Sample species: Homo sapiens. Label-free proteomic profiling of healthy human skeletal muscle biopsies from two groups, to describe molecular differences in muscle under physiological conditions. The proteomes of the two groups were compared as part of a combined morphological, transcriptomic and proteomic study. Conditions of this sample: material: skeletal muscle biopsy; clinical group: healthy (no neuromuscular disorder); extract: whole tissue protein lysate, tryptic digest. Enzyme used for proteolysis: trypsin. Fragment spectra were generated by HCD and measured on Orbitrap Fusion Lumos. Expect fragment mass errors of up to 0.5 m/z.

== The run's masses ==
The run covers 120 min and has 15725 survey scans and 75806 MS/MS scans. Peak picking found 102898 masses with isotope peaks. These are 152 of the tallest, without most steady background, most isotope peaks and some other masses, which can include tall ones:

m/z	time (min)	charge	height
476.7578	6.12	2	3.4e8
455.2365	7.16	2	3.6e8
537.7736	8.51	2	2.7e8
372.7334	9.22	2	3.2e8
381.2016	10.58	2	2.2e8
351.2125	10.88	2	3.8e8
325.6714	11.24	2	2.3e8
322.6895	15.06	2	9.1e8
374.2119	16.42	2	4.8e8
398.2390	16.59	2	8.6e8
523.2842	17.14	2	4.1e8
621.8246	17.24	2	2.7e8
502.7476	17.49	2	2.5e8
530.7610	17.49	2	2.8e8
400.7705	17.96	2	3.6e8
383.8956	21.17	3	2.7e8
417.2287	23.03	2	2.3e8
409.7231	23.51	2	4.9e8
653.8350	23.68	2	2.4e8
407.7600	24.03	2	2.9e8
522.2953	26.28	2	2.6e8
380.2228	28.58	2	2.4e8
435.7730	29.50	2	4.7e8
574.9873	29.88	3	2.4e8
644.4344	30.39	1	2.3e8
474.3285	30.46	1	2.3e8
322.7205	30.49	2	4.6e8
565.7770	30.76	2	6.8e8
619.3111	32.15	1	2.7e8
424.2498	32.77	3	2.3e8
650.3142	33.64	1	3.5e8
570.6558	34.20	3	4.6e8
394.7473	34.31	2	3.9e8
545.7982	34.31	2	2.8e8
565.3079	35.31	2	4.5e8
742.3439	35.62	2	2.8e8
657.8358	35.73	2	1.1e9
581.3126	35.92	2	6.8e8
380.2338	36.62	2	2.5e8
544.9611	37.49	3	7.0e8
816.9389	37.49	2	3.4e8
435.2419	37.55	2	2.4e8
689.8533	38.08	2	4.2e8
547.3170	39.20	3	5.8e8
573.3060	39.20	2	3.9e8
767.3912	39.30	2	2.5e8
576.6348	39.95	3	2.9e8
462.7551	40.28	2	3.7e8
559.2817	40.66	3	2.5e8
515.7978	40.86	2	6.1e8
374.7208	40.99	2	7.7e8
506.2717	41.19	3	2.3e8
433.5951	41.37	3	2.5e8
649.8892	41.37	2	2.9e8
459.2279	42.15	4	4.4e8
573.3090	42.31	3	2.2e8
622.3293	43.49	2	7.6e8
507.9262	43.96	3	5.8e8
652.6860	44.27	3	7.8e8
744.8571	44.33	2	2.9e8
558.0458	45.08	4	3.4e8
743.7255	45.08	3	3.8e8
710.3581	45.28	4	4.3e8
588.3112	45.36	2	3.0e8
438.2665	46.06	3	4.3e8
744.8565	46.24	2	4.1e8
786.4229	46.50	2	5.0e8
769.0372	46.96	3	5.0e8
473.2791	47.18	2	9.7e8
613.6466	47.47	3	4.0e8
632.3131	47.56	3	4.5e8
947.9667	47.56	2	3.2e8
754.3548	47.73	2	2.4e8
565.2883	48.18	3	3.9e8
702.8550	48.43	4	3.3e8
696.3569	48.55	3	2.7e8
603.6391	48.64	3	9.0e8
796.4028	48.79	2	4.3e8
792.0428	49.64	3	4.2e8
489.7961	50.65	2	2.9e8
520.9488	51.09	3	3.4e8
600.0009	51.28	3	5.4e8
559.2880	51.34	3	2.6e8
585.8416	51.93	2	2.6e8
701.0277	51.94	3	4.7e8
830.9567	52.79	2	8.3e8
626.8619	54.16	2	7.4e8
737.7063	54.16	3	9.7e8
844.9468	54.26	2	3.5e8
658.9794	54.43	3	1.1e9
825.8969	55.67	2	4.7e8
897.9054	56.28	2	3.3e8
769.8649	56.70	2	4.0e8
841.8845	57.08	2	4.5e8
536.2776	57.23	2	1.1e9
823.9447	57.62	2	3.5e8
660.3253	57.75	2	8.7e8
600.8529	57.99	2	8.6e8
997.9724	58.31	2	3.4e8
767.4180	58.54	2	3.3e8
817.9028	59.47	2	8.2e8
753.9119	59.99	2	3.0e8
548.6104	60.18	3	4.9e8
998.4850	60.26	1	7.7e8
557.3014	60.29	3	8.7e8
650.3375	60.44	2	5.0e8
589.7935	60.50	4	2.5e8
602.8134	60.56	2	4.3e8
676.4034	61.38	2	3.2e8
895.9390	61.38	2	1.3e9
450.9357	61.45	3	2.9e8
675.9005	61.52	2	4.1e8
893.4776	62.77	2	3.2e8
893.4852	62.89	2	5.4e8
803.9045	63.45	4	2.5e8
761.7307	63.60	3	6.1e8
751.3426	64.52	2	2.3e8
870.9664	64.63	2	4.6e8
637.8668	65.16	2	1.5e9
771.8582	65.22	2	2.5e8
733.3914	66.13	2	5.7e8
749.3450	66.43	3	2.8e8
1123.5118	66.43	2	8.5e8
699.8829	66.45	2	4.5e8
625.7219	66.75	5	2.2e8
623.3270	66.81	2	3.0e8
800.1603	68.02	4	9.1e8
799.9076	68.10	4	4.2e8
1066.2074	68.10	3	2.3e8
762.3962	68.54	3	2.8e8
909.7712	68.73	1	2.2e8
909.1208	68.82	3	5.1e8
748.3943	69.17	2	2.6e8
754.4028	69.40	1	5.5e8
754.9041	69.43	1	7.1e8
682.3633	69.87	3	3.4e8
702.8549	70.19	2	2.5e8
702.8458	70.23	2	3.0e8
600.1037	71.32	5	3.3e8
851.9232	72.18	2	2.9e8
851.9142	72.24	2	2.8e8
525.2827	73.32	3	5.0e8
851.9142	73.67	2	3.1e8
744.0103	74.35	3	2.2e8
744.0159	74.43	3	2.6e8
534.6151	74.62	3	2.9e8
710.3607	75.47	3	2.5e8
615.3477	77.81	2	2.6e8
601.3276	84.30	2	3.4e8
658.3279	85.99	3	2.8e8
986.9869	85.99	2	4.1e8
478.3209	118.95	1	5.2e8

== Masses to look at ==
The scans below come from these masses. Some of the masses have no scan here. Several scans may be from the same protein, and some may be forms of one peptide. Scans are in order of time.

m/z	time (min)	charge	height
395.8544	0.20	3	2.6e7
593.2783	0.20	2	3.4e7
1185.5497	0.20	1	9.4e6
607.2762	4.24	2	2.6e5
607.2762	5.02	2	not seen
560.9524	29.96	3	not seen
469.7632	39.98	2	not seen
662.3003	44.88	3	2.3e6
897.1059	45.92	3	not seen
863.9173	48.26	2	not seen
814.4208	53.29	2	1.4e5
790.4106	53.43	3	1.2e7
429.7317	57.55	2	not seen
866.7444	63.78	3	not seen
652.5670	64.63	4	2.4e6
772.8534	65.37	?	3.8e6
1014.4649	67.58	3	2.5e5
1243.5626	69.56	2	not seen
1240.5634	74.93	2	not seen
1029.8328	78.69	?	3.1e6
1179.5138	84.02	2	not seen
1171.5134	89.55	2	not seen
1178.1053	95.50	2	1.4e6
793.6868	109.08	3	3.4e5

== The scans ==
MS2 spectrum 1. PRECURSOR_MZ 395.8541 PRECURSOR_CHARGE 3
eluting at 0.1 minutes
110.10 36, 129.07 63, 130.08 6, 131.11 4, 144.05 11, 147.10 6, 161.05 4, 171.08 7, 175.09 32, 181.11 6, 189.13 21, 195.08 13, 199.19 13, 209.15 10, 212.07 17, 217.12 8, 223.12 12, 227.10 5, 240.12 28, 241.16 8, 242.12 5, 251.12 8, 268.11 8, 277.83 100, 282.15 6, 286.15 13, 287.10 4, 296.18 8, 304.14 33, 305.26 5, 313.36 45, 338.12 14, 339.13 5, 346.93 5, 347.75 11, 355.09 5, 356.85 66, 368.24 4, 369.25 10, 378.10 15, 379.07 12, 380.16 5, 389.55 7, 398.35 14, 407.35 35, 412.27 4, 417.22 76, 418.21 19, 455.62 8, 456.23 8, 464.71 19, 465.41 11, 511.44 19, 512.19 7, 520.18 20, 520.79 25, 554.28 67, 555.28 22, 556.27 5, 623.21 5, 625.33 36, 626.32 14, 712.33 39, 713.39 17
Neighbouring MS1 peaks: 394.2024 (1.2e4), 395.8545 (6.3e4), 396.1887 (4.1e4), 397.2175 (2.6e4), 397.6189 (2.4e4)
Sequence: EQDTSAHLER (99%)
Source protein: Myosin-7 (MYH7, P12883) (or a close relative)
Assigned peaks: H immonium = 110.10; y(1) = 175.09; y(3)++ or y(5)+++ = 209.15; b(2)-H2O = 240.12; y(4)++ = 277.83; y(2)-H2O = 286.15; y(2) = 304.14; y(5)++ = 313.36; b(3)-H2O = 355.09; y(6)++ = 356.85; y(7)-H2O++ = 398.35; y(7)++ = 407.35; y(3) = 417.22; y(3) iso1 = 418.21; y(8)++ = 464.71; y(4) = 554.28; y(4) iso1 = 555.28; y(5) = 625.33; y(5) iso1 = 626.32; y(6) = 712.33; y(6) iso1 = 713.39

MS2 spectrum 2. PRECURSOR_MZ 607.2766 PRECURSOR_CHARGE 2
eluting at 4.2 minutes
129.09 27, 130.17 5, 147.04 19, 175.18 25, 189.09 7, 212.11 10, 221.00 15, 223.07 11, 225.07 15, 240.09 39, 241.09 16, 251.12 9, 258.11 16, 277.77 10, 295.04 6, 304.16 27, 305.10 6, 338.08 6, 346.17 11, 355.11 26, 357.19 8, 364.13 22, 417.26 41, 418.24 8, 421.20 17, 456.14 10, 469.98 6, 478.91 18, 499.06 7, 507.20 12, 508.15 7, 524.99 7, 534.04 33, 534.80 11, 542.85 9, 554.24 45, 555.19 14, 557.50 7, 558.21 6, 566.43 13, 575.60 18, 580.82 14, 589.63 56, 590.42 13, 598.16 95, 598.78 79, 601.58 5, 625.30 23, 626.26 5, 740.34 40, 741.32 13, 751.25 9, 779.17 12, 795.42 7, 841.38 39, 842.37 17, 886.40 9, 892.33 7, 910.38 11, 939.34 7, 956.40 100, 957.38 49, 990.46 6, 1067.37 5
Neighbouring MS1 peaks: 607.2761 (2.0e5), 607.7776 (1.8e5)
Against scan 1, this peptide measures about 28.00 Da heavier. The peaks in common include scan 1's y(1), y(2), y(3), y(4) and y(5). Moved by the same mass, divided by the ion's charge: scan 1's y(6) to 740.34, y(7)++ to 421.20, y(8)++ to 478.91.
Sequence: EQDTS[Formyl]AHLER (90%)
Source protein: Myosin-7 (MYH7, P12883) (or a close relative)
Assigned peaks: y(1) = 175.18; b(2)-H2O = 240.09; b(2) = 258.11; y(2) = 304.16; b(3)-H2O = 355.11; y(3) = 417.26; y(3) iso1 = 418.24; y(7)++ = 421.20; b(4)-H2O = 456.14; y(8)++ = 478.91; y(9)++ = 542.85; y(4) = 554.24; y(4) iso1 = 555.19; prec-H2O++ = 598.16; y(5) = 625.30; y(5) iso1 = 626.26; y(6) = 740.34; y(6) iso1 = 741.32; y(7) = 841.38; y(7) iso1 = 842.37; b(8)-H2O = 892.33; b(8) = 910.38; y(8)-NH3 = 939.34; y(8) = 956.40; y(8) iso1 = 957.38; y(9)-NH3 = 1067.37

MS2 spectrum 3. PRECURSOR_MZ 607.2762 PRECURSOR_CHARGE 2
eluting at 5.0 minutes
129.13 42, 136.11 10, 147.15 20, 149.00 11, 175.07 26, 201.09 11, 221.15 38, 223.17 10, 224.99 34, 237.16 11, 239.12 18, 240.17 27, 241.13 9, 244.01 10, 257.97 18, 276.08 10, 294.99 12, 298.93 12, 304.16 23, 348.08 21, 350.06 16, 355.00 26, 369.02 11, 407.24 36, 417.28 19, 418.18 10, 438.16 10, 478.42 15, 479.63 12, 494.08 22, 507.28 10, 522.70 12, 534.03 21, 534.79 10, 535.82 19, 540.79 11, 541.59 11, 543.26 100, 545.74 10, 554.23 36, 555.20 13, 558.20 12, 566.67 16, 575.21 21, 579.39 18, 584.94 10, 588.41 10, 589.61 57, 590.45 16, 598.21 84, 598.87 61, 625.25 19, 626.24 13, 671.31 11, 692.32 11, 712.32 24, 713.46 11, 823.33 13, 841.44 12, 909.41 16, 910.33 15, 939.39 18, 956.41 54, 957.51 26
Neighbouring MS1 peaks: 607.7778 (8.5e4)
The same precursor as scan 2. A modification may sit on another residue here, which would move the fragments between the two sites. The peaks in common include scan 2's b(2), y(1), y(2), y(3), y(4), y(5), y(7) and y(8).
Sequence: EQDT[Formyl]SAHLER (80%); else EQDTS[Formyl]AHLER (10%)
The fragments leave the site open.
Source protein: Myosin-7 (MYH7, P12883) (or a close relative)
Assigned peaks (top candidate): y(1) = 175.07; b(2) = 257.97; y(2) = 304.16; b(3)-H2O = 355.00; y(3) = 417.28; y(4) = 554.23; y(4) iso1 = 555.20; prec-H2O++ = 598.21; y(5) = 625.25; y(6) = 712.32; y(6) iso1 = 713.46; y(7)-H2O = 823.33; y(7) = 841.44; y(8)-NH3 = 939.39; y(8) = 956.41; y(8) iso1 = 957.51

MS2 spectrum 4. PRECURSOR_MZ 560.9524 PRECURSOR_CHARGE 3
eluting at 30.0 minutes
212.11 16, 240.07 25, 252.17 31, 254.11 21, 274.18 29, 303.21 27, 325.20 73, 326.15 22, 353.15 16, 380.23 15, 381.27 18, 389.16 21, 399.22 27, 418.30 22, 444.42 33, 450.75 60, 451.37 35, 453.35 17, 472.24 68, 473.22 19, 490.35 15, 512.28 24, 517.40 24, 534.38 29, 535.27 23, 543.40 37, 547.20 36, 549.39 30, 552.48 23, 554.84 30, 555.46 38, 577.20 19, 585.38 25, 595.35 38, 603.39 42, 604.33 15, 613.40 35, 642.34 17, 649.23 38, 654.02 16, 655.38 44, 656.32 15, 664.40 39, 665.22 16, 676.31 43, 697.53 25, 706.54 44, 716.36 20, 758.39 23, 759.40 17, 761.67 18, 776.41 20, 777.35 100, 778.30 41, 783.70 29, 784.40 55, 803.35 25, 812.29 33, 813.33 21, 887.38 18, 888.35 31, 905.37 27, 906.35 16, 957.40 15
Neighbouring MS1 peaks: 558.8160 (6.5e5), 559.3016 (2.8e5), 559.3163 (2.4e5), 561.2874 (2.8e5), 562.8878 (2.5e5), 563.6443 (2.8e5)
Sequence: [Formyl]-IKELTYQTEEDRK (55%); else IK[Formyl]ELTYQTEEDRK (35%)
The fragments leave the site open.
Source protein: Myosin-7 (MYH7, P12883)
Assigned peaks (top candidate): b(2)-H2O = 252.17; y(4)++ = 274.18; y(2) = 303.21; y(6)++ or b(6)++ = 389.16; b(3) = 399.22; y(3) = 418.30; b(4) = 512.28; y(4) = 547.20; y(9)++ or a(5) = 585.38; b(5)-H2O = 595.35; b(5) = 613.40; y(5) = 676.31; y(11)++ = 706.54; b(6) = 776.41; y(6) = 777.35; y(6) iso1 = 778.30; y(7) = 905.37; y(7) iso1 = 906.35

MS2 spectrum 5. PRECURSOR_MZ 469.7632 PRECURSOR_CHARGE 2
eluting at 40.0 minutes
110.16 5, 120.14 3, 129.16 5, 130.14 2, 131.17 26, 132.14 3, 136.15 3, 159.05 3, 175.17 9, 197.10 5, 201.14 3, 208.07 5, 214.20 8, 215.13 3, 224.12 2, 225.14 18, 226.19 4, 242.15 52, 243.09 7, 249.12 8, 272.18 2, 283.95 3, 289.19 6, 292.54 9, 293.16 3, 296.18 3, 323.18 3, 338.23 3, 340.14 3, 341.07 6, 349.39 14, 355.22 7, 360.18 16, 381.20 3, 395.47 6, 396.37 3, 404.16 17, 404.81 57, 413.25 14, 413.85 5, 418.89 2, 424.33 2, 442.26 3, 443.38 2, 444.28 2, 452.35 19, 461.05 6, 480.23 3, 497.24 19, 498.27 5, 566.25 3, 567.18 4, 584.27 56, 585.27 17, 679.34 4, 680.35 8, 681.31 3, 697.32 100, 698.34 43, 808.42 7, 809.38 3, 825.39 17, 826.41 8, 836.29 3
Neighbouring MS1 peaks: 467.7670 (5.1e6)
Sequence: IQLSHANR (99%)
Source protein: Myosin-7 (MYH7, P12883) (or a close relative)
Assigned peaks: H immonium = 110.16; y(1) = 175.17; a(2) = 214.20; b(2)-H2O = 224.12; b(2)-NH3 = 225.14; b(2) = 242.15; y(4)++ = 249.12; y(2)-NH3 = 272.18; y(2) = 289.19; y(5)++ = 292.54; b(3)-NH3 = 338.23; y(6)++ = 349.39; b(3) = 355.22; y(3) = 360.18; y(7)-H2O++ = 404.16; y(7)++ = 413.25; b(4)-H2O = 424.33; b(4) = 442.26; y(4)-NH3 = 480.23; y(4) = 497.24; y(4) iso1 = 498.27; y(5)-H2O = 566.25; y(5) = 584.27; y(5) iso1 = 585.27; y(6)-H2O = 679.34; y(6)-NH3 = 680.35; y(6)-NH3 iso1 = 681.31; y(6) = 697.32; y(6) iso1 = 698.34; y(7)-NH3 = 808.42; y(7)-NH3 iso1 = 809.38; y(7) = 825.39; y(7) iso1 = 826.41

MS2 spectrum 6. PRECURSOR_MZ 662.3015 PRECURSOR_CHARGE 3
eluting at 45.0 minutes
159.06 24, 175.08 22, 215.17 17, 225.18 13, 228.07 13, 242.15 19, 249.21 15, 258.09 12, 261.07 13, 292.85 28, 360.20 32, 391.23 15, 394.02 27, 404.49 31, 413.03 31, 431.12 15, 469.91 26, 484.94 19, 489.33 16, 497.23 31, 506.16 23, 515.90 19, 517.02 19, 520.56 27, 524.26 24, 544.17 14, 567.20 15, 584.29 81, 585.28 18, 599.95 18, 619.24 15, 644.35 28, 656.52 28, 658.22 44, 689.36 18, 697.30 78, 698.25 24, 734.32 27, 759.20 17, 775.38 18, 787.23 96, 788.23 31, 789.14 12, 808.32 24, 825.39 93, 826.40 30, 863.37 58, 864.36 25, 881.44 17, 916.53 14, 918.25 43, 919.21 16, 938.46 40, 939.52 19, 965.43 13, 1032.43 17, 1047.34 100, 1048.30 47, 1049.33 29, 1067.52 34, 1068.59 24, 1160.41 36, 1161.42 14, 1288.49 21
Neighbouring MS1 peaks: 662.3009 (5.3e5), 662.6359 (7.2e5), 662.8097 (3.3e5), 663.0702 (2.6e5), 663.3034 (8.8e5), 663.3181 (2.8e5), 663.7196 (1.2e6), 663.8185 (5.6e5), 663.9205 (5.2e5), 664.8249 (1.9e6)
Relative to scan 5, the neutral mass is about 1046.37 Da heavier. The peaks in common include scan 5's y(1), y(3), y(4), y(4)++, y(5), y(5)++, y(6) and y(7). Shifted by that mass: that scan's b(2) to 1288.49 (b(11) here).
Sequence: M[Oxidation]EGD[Dehydrated]LNEMEIQLSHANR (60%); else M[Oxidation]E[Dehydrated]GDLNEMEIQLSHANR (15%); else M[Oxidation]EGDLNE[Dehydrated]MEIQLSHANR (10%)
The fragments leave the site open.
Source protein: Myosin-7 (MYH7, P12883) (or a close relative)
Assigned peaks (top candidate): y(1) = 175.08; y(4)++ = 249.21; y(5)++ = 292.85; y(3) = 360.20; b(4)-H2O = 413.03; b(4) = 431.12; y(8)++ = 469.91; y(4) = 497.23; b(9)++ = 524.26; b(5) = 544.17; y(5)-NH3 = 567.20; y(5) = 584.29; y(5) iso1 = 585.28; y(10)++ = 599.95; prec-H2O+++ = 656.52; b(6) = 658.22; y(6) = 697.30; y(6) iso1 = 698.25; b(7) = 787.23; b(7) iso1 = 788.23; y(7) = 825.39; b(8) = 918.25; b(8) iso1 = 919.21; y(8) = 938.46; y(8) iso1 = 939.52; b(9) = 1047.34; b(9) iso1 = 1048.30; y(9) = 1067.52; y(9) iso1 = 1068.59; b(10) = 1160.41; b(10) iso1 = 1161.42; b(11) = 1288.49

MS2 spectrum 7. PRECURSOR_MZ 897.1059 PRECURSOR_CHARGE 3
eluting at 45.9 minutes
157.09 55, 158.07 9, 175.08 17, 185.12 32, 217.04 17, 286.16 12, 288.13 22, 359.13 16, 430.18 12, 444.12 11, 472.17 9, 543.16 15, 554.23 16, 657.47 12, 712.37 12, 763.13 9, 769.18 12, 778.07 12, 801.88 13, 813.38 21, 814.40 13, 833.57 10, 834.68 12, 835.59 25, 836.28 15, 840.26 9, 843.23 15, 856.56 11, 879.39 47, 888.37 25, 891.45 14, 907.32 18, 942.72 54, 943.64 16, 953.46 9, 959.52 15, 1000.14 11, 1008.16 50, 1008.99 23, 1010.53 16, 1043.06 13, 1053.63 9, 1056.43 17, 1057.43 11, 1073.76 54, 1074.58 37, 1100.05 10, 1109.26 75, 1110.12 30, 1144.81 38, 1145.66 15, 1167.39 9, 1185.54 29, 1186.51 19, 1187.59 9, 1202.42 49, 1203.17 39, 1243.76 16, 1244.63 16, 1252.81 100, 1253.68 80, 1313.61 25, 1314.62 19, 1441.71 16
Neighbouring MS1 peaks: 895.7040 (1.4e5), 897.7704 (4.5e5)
Sequence: AITDAAMMAEELKKEQDTSAHLER via the M+1 peak (90%)
Source protein: Myosin-7 (MYH7, P12883) (or a close relative)
Assigned peaks: a(2) or y(1)-H2O = 157.09; y(1) = 175.08; b(2) = 185.12; b(3) = 286.16; b(5) = 472.17; b(6) = 543.16; y(4) = 554.23; y(11)++ = 657.47; y(6) = 712.37; y(13)++ = 778.07; y(21)+++ = 801.88; y(7) = 813.38; y(7) iso1 = 814.40; y(14)-H2O++ = 833.57; y(22)+++ = 835.59; y(15)++ = 907.32; y(16)++ = 942.72; y(17)++ = 1008.16; y(9) = 1056.43; y(9) iso1 = 1057.43; y(18)++ = 1073.76; y(19)-H2O++ = 1100.05; y(19)++ = 1109.26; y(20)++ = 1144.81; y(10) = 1185.54; y(10) iso1 = 1186.51; y(21)++ = 1202.42; y(22)++ = 1252.81; y(11) = 1313.61; y(11) iso1 = 1314.62; y(12) = 1441.71

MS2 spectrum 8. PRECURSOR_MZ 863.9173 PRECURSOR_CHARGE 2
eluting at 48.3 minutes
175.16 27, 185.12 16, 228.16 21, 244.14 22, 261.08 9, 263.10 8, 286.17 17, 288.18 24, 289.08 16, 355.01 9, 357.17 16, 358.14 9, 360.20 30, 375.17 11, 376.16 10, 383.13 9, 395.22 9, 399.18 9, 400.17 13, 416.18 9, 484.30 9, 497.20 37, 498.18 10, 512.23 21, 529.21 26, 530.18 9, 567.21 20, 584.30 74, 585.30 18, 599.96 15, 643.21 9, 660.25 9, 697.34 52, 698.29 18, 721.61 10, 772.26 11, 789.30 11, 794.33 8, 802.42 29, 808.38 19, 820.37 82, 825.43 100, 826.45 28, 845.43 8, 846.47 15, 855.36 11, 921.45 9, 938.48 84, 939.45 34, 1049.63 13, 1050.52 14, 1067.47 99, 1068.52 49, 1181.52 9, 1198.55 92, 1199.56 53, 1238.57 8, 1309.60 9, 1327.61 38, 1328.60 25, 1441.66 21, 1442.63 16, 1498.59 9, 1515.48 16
Against scan 5, the neutral mass is about 788.31 Da heavier. Shared peaks include scan 5's y(1), y(3), y(4), y(5), y(6) and y(7).
Sequence: GDLNEMEIQLSHANR (99%)
Source protein: Myosin-7 (MYH7, P12883) (or a close relative)
Assigned peaks: y(1) = 175.16; b(3) = 286.17; y(3) = 360.20; b(4)-NH3 = 383.13; b(4) = 400.17; y(4) = 497.20; y(4) iso1 = 498.18; b(5)-NH3 = 512.23; b(5) = 529.21; b(5) iso1 = 530.18; y(5)-NH3 = 567.21; y(5) = 584.30; y(5) iso1 = 585.30; y(10)++ = 599.96; b(6)-NH3 = 643.21; b(6) = 660.25; y(6) = 697.34; y(6) iso1 = 698.29; y(12)++ = 721.61; b(7)-NH3 = 772.26; b(7) = 789.30; y(7)-NH3 = 808.38; y(7) = 825.43; y(7) iso1 = 826.45; y(8)-NH3 = 921.45; y(8) = 938.48; y(8) iso1 = 939.45; y(9)-NH3 = 1050.52; y(9) = 1067.47; y(9) iso1 = 1068.52; y(10)-NH3 = 1181.52; y(10) = 1198.55; y(10) iso1 = 1199.56; y(11)-H2O = 1309.60; y(11) = 1327.61; y(11) iso1 = 1328.60; y(12) = 1441.66; y(12) iso1 = 1442.63

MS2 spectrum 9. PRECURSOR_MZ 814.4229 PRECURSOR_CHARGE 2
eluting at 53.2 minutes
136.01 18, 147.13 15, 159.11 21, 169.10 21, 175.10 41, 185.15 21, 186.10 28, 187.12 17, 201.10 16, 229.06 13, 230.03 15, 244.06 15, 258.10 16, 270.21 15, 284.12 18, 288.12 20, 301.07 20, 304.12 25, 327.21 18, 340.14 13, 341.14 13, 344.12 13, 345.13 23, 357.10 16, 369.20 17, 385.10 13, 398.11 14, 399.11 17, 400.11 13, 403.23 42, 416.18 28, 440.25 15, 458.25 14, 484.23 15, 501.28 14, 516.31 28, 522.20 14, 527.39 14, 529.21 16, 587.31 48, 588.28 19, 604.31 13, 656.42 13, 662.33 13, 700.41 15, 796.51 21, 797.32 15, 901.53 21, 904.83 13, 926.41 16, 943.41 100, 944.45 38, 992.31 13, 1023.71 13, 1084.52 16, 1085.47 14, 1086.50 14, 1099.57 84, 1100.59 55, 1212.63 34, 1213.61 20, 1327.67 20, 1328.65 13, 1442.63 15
Sequence: ANDDLK[Formyl]ENIAIVER (90%)
Source protein: Myosin-7 (MYH7, P12883) (or a close relative)
Assigned peaks: b(2)-NH3 = 169.10; y(1) = 175.10; b(2) = 186.10; b(3)-NH3 = 284.12; b(3) = 301.07; y(2) = 304.12; b(4)-H2O = 398.11; b(4)-NH3 = 399.11; y(3) = 403.23; b(4) = 416.18; a(5) = 501.28; y(4) = 516.31; b(5) = 529.21; y(5) = 587.31; y(5) iso1 = 588.28; y(6) = 700.41; y(8)-NH3 = 926.41; y(8) = 943.41; y(8) iso1 = 944.45; a(10) = 1084.52; y(9) = 1099.57; y(9) iso1 = 1100.59; y(10) = 1212.63; y(10) iso1 = 1213.61; y(11) = 1327.67; y(11) iso1 = 1328.65; y(12) = 1442.63

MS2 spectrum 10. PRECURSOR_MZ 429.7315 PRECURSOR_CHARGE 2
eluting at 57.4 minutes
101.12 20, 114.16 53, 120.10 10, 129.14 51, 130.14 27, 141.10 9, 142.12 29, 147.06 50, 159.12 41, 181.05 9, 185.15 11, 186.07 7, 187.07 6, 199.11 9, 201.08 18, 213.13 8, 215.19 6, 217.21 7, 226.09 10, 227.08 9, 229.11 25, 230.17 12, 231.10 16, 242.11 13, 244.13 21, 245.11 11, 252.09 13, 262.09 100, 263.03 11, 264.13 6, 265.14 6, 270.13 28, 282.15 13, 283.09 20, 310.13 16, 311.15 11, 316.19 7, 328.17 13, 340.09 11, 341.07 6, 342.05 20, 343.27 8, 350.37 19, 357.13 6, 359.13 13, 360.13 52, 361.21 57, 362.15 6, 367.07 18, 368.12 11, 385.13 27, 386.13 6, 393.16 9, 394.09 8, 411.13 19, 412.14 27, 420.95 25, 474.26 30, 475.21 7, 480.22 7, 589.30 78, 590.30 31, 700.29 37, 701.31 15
Sequence: [Formyl]-LQDLVDK (90%)
Source protein: Myosin-7 (MYH7, P12883) (or a close relative)
Assigned peaks: a(1) = 114.16; y(1)-H2O = 129.14; b(1) = 142.12; y(1) = 147.06; a(2) = 242.11; y(2)-H2O = 244.13; b(2)-H2O = 252.09; y(2) = 262.09; b(2) = 270.13; a(3) = 357.13; y(6)++ = 359.13; y(3) = 361.21; y(3) iso1 = 362.15; b(3)-H2O = 367.07; b(3) = 385.13; b(3) iso1 = 386.13; prec-H2O++ = 420.95; y(4) = 474.26; y(4) iso1 = 475.21; b(4)-H2O = 480.22; y(5) = 589.30; y(5) iso1 = 590.30; y(6)-NH3 = 700.29; y(6)-NH3 iso1 = 701.31

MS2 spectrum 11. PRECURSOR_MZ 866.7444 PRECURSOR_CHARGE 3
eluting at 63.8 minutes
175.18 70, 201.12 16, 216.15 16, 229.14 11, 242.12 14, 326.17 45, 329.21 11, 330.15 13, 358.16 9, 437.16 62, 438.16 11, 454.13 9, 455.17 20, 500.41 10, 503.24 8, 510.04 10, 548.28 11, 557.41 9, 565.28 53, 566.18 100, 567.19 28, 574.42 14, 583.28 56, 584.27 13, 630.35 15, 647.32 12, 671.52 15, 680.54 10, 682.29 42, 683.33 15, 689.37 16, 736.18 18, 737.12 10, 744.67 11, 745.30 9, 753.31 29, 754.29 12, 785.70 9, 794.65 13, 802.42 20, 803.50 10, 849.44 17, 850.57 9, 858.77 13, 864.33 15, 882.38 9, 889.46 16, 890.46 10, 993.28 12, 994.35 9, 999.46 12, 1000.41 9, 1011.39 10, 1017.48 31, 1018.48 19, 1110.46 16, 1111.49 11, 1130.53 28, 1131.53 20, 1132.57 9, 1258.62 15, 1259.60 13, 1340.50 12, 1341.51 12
Sequence: KKMDADLSQLQTEVEEAVQEC[Trioxidation]R (90%)
Source protein: Myosin-7 (MYH7, P12883)
Assigned peaks: y(1) = 175.18; a(2) = 229.14; y(2) = 326.17; y(3)-H2O = 437.16; y(3) = 455.17; b(4) = 503.24; y(4)-NH3 or b(10)++ = 566.18; b(5) = 574.42; y(4) = 583.28; y(4) iso1 = 584.27; b(12)++ = 680.54; y(5) = 682.29; y(5) iso1 = 683.33; b(6) = 689.37; y(6) = 753.31; y(6) iso1 = 754.29; b(14)++ = 794.65; b(7) = 802.42; b(7) iso1 = 803.50; y(7)-H2O = 864.33; y(7) = 882.38; b(8) = 889.46; b(8) iso1 = 890.46; b(9)-H2O or b(18)-H2O++ = 999.46; y(8) = 1011.39; b(9) = 1017.48; b(9) iso1 = 1018.48; y(9) = 1110.46; y(9) iso1 = 1111.49; b(10) = 1130.53; b(10) iso1 = 1131.53; b(11) = 1258.62; b(11) iso1 = 1259.60; y(11) = 1340.50; y(11) iso1 = 1341.51

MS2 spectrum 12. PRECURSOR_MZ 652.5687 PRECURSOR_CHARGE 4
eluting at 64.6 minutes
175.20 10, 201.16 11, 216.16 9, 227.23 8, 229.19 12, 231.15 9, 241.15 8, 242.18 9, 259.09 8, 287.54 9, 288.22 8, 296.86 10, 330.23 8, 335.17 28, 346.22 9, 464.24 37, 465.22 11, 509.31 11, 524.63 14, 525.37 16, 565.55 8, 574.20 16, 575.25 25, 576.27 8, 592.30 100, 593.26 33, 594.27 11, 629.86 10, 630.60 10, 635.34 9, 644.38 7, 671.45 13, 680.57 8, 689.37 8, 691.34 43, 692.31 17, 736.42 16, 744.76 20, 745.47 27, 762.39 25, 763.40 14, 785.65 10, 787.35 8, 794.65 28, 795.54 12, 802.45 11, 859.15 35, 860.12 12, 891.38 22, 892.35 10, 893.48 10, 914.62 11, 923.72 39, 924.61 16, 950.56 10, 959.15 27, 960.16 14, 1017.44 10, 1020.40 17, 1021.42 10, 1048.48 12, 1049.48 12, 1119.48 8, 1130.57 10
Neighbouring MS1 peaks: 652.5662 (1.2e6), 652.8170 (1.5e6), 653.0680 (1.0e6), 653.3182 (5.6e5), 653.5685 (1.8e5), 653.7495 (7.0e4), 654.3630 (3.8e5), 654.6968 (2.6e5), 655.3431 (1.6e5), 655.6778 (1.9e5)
Relative to scan 11, this peptide measures about 9.03 Da heavier. The peaks in common include that scan's b(6), b(7), b(10), b(12)++, b(14)++ and y(1). Shifted by that mass: that scan's y(2) to 335.17, y(3) to 464.24, y(4) to 592.30, y(5) to 691.34, y(6) to 762.39.
Sequence: KKMDADLSQLQTEVEEAVQEC[Carbamidomethyl]R (99%)
Source protein: Myosin-7 (MYH7, P12883)
Assigned peaks: y(1) = 175.20; a(2) = 229.19; y(4)++ = 296.86; y(2) = 335.17; y(5)++ = 346.22; y(3) = 464.24; y(3) iso1 = 465.22; b(9)++ = 509.31; b(5) or y(4)-H2O = 574.20; y(4)-NH3 = 575.25; y(4)-NH3 iso1 = 576.27; y(4) = 592.30; y(4) iso1 = 593.26; b(11)++ = 629.86; b(12)++ = 680.57; b(6) = 689.37; y(5) = 691.34; y(5) iso1 = 692.31; y(6) = 762.39; y(6) iso1 = 763.40; b(14)++ = 794.65; b(7) = 802.45; b(15)++ = 859.15; y(7) = 891.38; y(7) iso1 = 892.35; b(16)-H2O++ = 914.62; b(16)++ = 923.72; b(17)++ = 959.15; b(9) or y(17)++ = 1017.44; y(8) = 1020.40; y(8) iso1 = 1021.42; y(9) = 1119.48; b(10) = 1130.57

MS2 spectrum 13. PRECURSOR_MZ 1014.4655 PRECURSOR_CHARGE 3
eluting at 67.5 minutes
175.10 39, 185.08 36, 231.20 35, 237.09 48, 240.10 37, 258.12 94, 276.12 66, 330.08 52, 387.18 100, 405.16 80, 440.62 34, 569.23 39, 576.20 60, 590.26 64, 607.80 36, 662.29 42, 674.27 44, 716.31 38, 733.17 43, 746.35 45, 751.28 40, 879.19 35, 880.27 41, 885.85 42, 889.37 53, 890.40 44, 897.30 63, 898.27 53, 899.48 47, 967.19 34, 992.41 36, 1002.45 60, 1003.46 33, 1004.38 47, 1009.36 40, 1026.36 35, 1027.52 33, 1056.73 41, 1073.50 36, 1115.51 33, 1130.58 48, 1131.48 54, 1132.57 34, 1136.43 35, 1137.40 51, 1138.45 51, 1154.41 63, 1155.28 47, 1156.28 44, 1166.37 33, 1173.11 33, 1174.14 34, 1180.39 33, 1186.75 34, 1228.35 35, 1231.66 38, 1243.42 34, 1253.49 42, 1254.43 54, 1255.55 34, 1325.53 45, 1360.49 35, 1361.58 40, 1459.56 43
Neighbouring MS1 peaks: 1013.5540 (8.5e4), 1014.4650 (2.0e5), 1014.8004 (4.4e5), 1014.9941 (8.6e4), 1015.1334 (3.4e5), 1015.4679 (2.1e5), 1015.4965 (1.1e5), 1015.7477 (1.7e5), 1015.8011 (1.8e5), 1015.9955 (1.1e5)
Sequence: KMDADLSQLQTEVEEAVQEC[Trioxidation]RNAEEK (85%)
Source protein: Myosin-7 (MYH7, P12883)
Assigned peaks: y(2) = 276.12; y(3) = 405.16; y(5) = 590.26; b(6) = 674.27; y(6) = 746.35; b(8) = 889.37; y(7) = 897.30; b(9) = 1002.45; b(9) iso1 = 1003.46; y(8) = 1026.36; b(19)++ = 1073.50; b(10) = 1130.58; y(9) = 1154.41; y(9) iso1 = 1155.28; b(11) = 1231.66; y(10) = 1253.49

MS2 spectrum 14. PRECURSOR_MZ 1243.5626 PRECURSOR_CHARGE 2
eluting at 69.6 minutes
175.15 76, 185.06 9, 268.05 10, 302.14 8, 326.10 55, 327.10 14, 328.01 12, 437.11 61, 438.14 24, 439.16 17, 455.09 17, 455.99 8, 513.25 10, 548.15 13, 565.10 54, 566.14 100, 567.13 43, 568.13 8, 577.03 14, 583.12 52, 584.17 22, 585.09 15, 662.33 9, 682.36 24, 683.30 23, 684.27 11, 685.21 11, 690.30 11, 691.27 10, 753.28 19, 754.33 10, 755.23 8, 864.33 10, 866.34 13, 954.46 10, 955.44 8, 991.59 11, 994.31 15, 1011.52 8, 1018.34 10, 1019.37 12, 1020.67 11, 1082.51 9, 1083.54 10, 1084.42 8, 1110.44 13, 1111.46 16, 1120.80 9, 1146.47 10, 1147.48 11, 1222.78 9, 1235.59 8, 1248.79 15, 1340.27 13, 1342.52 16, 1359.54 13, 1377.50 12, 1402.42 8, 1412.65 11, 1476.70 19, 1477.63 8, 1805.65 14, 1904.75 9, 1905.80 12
Compared with scan 11, this peptide measures about 112.10 Da lighter. Recurring here: that scan's y(1), y(2), y(3), y(4), y(5), y(6), y(8) and y(9). Moved by the same mass: that scan's b(6) to 577.03 (b(5) here), b(7) to 690.30 (b(6) here), b(10) to 1018.34 (b(9) here), b(11) to 1146.47 (b(10) here).
Sequence: KM[Oxidation]DADLSQLQTEVEEAVQEC[Trioxidation]R (90%)
Source protein: Myosin-7 (MYH7, P12883)
Assigned peaks: y(1) = 175.15; y(2) = 326.10; y(3)-H2O = 437.11; y(3)-H2O iso1 = 438.14; y(3) = 455.09; y(4)-H2O or b(10)-H2O++ = 565.10; y(4)-NH3 = 566.14; y(4)-NH3 iso1 = 567.13; b(5) = 577.03; y(4) = 583.12; y(4) iso1 = 584.17; a(6) = 662.33; y(5) = 682.36; b(6) = 690.30; y(6) = 753.28; y(6) iso1 = 754.33; y(7)-H2O = 864.33; y(8)-NH3 = 994.31; y(8) = 1011.52; b(9) = 1018.34; y(9) = 1110.44; b(10) = 1146.47; b(12)-NH3 = 1359.54

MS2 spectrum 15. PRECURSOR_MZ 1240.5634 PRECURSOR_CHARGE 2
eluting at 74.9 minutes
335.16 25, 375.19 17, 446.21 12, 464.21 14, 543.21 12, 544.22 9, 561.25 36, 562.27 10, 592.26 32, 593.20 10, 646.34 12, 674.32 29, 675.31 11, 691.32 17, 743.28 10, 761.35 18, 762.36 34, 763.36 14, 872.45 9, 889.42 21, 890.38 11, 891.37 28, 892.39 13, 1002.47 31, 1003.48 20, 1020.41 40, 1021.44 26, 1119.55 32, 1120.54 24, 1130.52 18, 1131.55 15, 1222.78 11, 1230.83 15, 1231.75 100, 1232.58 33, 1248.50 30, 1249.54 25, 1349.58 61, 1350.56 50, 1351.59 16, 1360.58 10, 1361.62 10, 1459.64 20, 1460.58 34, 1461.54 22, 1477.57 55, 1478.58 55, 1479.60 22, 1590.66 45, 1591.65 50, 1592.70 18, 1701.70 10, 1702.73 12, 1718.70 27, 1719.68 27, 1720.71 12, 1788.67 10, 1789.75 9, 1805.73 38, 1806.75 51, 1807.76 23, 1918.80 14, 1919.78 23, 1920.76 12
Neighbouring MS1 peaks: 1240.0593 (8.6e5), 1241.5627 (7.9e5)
Sequence: KMDADLSQ[Deamidated]LQTEVEEAVQEC[Carbamidomethyl]R (45%); else KMDADLSQLQ[Deamidated]TEVEEAVQEC[Carbamidomethyl]R (45%)
The fragments leave the site open.
Source protein: Myosin-7 (MYH7, P12883)
Assigned peaks (top candidate): y(2) = 335.16; b(3) = 375.19; b(4) = 446.21; y(3) = 464.21; b(5)-H2O = 543.21; b(5) = 561.25; b(5) iso1 = 562.27; y(4) = 592.26; y(4) iso1 = 593.20; a(6) = 646.34; b(6) = 674.32; y(5) = 691.32; b(7)-H2O = 743.28; b(7) = 761.35; y(6) = 762.36; y(6) iso1 = 763.36; b(8)-H2O = 872.45; b(8) = 890.38; y(7) = 891.37; y(7) iso1 = 892.39; b(9) = 1003.48; y(8) = 1020.41; y(8) iso1 = 1021.44; y(9) = 1119.55; y(9) iso1 = 1120.54; b(10) = 1131.55; prec-H2O++ = 1231.75; y(10) = 1248.50; y(10) iso1 = 1249.54; y(11) = 1349.58; y(11) iso1 = 1350.56; b(12) = 1361.62; y(12)-H2O = 1459.64; b(13) = 1460.58; b(13) iso1 = 1461.54; y(12) = 1477.57; y(12) iso1 = 1478.58; y(13) = 1590.66; y(13) iso1 = 1591.65; b(15)-NH3 or y(14)-H2O = 1701.70; y(14)-NH3 = 1702.73; b(15) = 1718.70; y(15) = 1806.75; y(15) iso1 = 1807.76; y(16) = 1919.78; y(16) iso1 = 1920.76

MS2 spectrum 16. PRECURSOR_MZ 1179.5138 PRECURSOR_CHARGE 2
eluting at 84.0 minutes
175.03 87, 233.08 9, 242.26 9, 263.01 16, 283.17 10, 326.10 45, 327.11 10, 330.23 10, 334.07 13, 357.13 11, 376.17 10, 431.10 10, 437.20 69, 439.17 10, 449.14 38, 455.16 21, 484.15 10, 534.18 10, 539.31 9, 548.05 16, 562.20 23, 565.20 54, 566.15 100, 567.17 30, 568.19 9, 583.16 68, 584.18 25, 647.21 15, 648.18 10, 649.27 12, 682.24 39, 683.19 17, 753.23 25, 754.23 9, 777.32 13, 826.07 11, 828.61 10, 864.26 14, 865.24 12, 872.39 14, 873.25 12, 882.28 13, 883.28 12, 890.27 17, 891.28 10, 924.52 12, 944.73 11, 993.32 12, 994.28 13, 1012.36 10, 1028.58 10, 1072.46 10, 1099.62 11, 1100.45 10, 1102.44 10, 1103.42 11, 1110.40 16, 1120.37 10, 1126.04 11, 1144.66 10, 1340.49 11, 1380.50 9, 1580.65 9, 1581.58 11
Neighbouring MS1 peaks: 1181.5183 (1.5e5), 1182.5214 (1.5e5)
Relative to scan 14, this peptide measures about 128.10 Da lighter. Shared peaks include scan 14's y(1), y(2), y(3), y(4), y(5), y(6) and y(9). Shifted by that mass: that scan's b(5) to 449.14 (b(4) here), b(6) to 562.20 (b(5) here), b(9) to 890.27 (b(8) here).
Sequence: M[Oxidation]DADLSQLQTEVEEAVQEC[Trioxidation]R (90%)
Source protein: Myosin-7 (MYH7, P12883)
Assigned peaks: y(1) = 175.03; b(2) = 263.01; y(2) = 326.10; b(3) = 334.07; b(4)-H2O = 431.10; b(4) = 449.14; y(3) = 455.16; a(5) = 534.18; b(5) = 562.20; y(4)-H2O = 565.20; y(4)-NH3 = 566.15; y(4)-NH3 iso1 = 567.17; y(4) = 583.16; y(4) iso1 = 584.18; b(6) = 649.27; y(5) = 682.24; y(5) iso1 = 683.19; y(6) = 753.23; y(6) iso1 = 754.23; b(7) = 777.32; y(7)-H2O = 864.26; b(8)-H2O = 872.39; y(7) = 882.28; b(8) = 890.27; b(8) iso1 = 891.28; y(8)-H2O = 993.32; y(8)-NH3 = 994.28; b(10)-NH3 = 1102.44; y(9) = 1110.40; y(11) = 1340.49; y(13) = 1581.58

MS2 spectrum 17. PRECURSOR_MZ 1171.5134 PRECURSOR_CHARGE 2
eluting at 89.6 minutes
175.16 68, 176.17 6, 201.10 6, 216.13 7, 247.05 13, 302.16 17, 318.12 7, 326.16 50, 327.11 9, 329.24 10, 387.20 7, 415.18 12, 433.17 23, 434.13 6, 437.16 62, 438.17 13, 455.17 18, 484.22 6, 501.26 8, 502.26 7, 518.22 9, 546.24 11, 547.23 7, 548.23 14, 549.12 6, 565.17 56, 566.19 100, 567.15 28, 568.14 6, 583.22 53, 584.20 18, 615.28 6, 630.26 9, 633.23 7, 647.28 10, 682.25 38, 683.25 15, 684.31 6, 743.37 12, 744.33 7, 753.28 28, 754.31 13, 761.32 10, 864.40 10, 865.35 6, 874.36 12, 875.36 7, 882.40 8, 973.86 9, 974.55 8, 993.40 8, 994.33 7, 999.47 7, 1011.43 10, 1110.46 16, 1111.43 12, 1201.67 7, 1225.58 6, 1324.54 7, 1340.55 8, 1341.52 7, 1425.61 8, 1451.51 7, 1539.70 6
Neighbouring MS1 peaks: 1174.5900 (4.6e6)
Against scan 16, the neutral mass is about 16.00 Da lighter. Shared peaks include that scan's y(2), y(3), y(4), y(5), y(6), y(7), y(9) and y(11). Moved by the same mass: scan 16's b(2) to 247.05, b(3) to 318.12, b(4) to 433.17, b(5) to 546.24, b(6) to 633.23.
Sequence: MDADLSQLQTEVEEAVQEC[Trioxidation]R (90%)
Source protein: Myosin-7 (MYH7, P12883)
Assigned peaks: y(1) = 175.16; b(2) = 247.05; b(3) = 318.12; y(2) = 326.16; b(4)-H2O = 415.18; b(4) = 433.17; b(4) iso1 = 434.13; y(3)-H2O = 437.16; y(3) = 455.17; a(5) = 518.22; b(5) = 546.24; y(4)-H2O = 565.17; y(4)-NH3 = 566.19; y(4)-NH3 iso1 = 567.15; y(4) = 583.22; y(4) iso1 = 584.20; b(6)-H2O = 615.28; b(6) = 633.23; y(5) = 682.25; y(5) iso1 = 683.25; b(7)-H2O = 743.37; y(6) = 753.28; y(6) iso1 = 754.31; b(7) = 761.32; y(7)-H2O = 864.40; b(8) = 874.36; b(8) iso1 = 875.36; y(7) = 882.40; a(9) = 974.55; y(8)-H2O = 993.40; y(8) = 1011.43; y(9) = 1110.46; y(9) iso1 = 1111.43; y(11) = 1340.55; y(11) iso1 = 1341.52; y(12)-NH3 = 1451.51

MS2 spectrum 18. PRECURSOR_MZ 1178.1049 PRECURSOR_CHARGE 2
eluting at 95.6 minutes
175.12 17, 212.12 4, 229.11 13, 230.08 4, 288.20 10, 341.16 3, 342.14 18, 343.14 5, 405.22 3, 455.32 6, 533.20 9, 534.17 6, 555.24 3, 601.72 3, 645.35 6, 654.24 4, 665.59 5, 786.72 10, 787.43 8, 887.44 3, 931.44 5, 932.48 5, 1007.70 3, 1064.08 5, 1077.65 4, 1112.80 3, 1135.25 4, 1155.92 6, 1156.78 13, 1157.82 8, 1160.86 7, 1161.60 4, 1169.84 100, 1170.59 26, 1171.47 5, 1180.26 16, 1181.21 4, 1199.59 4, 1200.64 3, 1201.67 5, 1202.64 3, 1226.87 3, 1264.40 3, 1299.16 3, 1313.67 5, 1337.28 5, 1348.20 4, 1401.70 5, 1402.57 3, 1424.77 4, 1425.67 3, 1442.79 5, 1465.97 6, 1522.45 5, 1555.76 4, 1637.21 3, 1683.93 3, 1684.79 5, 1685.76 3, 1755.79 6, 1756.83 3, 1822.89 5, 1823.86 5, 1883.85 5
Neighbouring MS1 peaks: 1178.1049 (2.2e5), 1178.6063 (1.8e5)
Sequence: NNLLQAELEELRAVVEQ[Deamidated]TER (50%)
Source protein: Myosin-7 (MYH7, P12883) (or a close relative), if the peptide is right
Assigned peaks: y(1) = 175.12; b(2)-NH3 = 212.12; b(2) = 229.11; b(3) = 342.14; y(3) = 405.22; b(4) = 455.32; a(5) = 555.24; y(5)-H2O = 645.35; b(6) = 654.24; y(13)++ = 786.72; y(8) = 932.48; y(18)++ = 1064.08; y(10) = 1201.67; y(10) iso1 = 1202.64; y(11)-NH3 = 1313.67; y(12)-NH3 = 1442.79; y(13)-NH3 = 1555.76; y(14)-H2O = 1683.93; y(14)-NH3 = 1684.79; y(14)-NH3 iso1 = 1685.76; y(15)-NH3 = 1755.79; y(15)-NH3 iso1 = 1756.83; y(16)-NH3 = 1883.85

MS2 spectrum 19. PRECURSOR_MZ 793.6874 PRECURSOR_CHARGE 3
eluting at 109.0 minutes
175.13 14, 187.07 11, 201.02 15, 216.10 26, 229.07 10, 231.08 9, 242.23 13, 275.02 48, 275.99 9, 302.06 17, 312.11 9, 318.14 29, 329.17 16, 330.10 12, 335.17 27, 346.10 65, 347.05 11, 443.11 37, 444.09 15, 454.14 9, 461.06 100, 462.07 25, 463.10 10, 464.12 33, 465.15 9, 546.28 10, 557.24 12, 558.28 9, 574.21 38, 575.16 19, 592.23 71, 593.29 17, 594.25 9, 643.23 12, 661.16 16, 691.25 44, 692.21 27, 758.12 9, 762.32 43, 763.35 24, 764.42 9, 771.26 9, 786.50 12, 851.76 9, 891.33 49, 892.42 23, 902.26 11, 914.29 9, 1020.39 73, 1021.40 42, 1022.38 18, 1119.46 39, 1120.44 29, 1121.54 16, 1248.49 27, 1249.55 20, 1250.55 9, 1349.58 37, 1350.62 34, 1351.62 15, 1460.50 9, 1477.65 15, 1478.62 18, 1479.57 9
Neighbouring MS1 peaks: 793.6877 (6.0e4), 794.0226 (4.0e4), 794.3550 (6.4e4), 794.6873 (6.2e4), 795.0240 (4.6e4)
Against scan 12, this peptide measures about 228.21 Da lighter. Recurring here: scan 12's y(2), y(3), y(4), y(5), y(6), y(7), y(8) and y(9). Shifted by that mass: that scan's b(6) to 461.06 (b(4) here), b(7) to 574.21 (b(5) here), b(10) to 902.26 (b(8) here).
Sequence: [Formyl]-MDADLSQLQTEVEEAVQEC[Carbamidomethyl]R (80%)
Source protein: Myosin-7 (MYH7, P12883), if the peptide is right
Assigned peaks: y(1) = 175.13; b(2) = 275.02; a(3) or y(2)-NH3 = 318.14; y(2) = 335.17; b(3) = 346.10; b(4)-H2O = 443.11; b(4)-H2O iso1 = 444.09; b(4) = 461.06; b(4) iso1 = 462.07; y(3) = 464.12; y(3) iso1 = 465.15; b(5) = 574.21; y(4) = 592.23; y(4) iso1 = 593.29; b(6)-H2O = 643.23; b(6) = 661.16; y(5) = 691.25; y(6) = 762.32; y(6) iso1 = 763.35; b(7)-H2O = 771.26; y(7) = 891.33; y(7) iso1 = 892.42; b(8) = 902.26; y(8) = 1020.39; y(8) iso1 = 1021.40; y(9) = 1119.46; y(9) iso1 = 1120.44; y(10) = 1248.49; y(10) iso1 = 1249.55; y(11) = 1349.58; y(11) iso1 = 1350.62; y(12) = 1477.65

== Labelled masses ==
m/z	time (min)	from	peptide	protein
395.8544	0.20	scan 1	EQDTSAHLER	MYH7 (or a close relative)
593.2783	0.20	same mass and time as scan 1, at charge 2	EQDTSAHLER	MYH7 (or a close relative)
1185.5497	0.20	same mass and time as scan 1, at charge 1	EQDTSAHLER	MYH7 (or a close relative)
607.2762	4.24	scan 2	EQDTS[Formyl]AHLER	MYH7 (or a close relative)
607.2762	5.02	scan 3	EQDT[Formyl]SAHLER (site uncertain)	MYH7 (or a close relative)
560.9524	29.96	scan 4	[Formyl]-IKELTYQTEEDRK (site uncertain)	MYH7
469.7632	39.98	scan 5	IQLSHANR	MYH7 (or a close relative)
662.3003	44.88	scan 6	M[Oxidation]EGD[Dehydrated]LNEMEIQLSHANR (site uncertain)	MYH7 (or a close relative)
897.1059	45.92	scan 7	AITDAAMMAEELKKEQDTSAHLER via the M+1 peak	MYH7 (or a close relative)
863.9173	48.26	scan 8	GDLNEMEIQLSHANR	MYH7 (or a close relative)
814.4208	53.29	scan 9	ANDDLK[Formyl]ENIAIVER	MYH7 (or a close relative)
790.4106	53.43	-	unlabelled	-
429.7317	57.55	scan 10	[Formyl]-LQDLVDK	MYH7 (or a close relative)
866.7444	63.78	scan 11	KKMDADLSQLQTEVEEAVQEC[Trioxidation]R	MYH7
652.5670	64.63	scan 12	KKMDADLSQLQTEVEEAVQEC[Carbamidomethyl]R	MYH7
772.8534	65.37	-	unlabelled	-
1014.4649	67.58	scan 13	KMDADLSQLQTEVEEAVQEC[Trioxidation]RNAEEK	MYH7
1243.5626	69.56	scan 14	KM[Oxidation]DADLSQLQTEVEEAVQEC[Trioxidation]R	MYH7
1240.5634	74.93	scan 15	KMDADLSQ[Deamidated]LQTEVEEAVQEC[Carbamidomethyl]R (site uncertain)	MYH7
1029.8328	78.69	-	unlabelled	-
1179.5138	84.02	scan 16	M[Oxidation]DADLSQLQTEVEEAVQEC[Trioxidation]R	MYH7
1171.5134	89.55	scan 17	MDADLSQLQTEVEEAVQEC[Trioxidation]R	MYH7
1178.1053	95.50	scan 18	NNLLQAELEELRAVVEQ[Deamidated]TER (uncertain)	MYH7 (or a close relative), if the peptide is right
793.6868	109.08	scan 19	[Formyl]-MDADLSQLQTEVEEAVQEC[Carbamidomethyl]R (uncertain)	MYH7, if the peptide is right

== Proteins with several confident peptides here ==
- Scans 1, 2, 3, 4, 5, 6, 7, 8, 9, 10, 11, 12, 13, 14, 15, 16 and 17: 12 peptides of Myosin-7 (MYH7, P12883). These scans cover residues 1618-1634, 1663-1676, 1728-1754, 1758-1781, 1847-1859 and 1864-1870 of its 1935 residues. 7 of the peptides could also come from a close relative. Scans 18 and 19 may belong here too.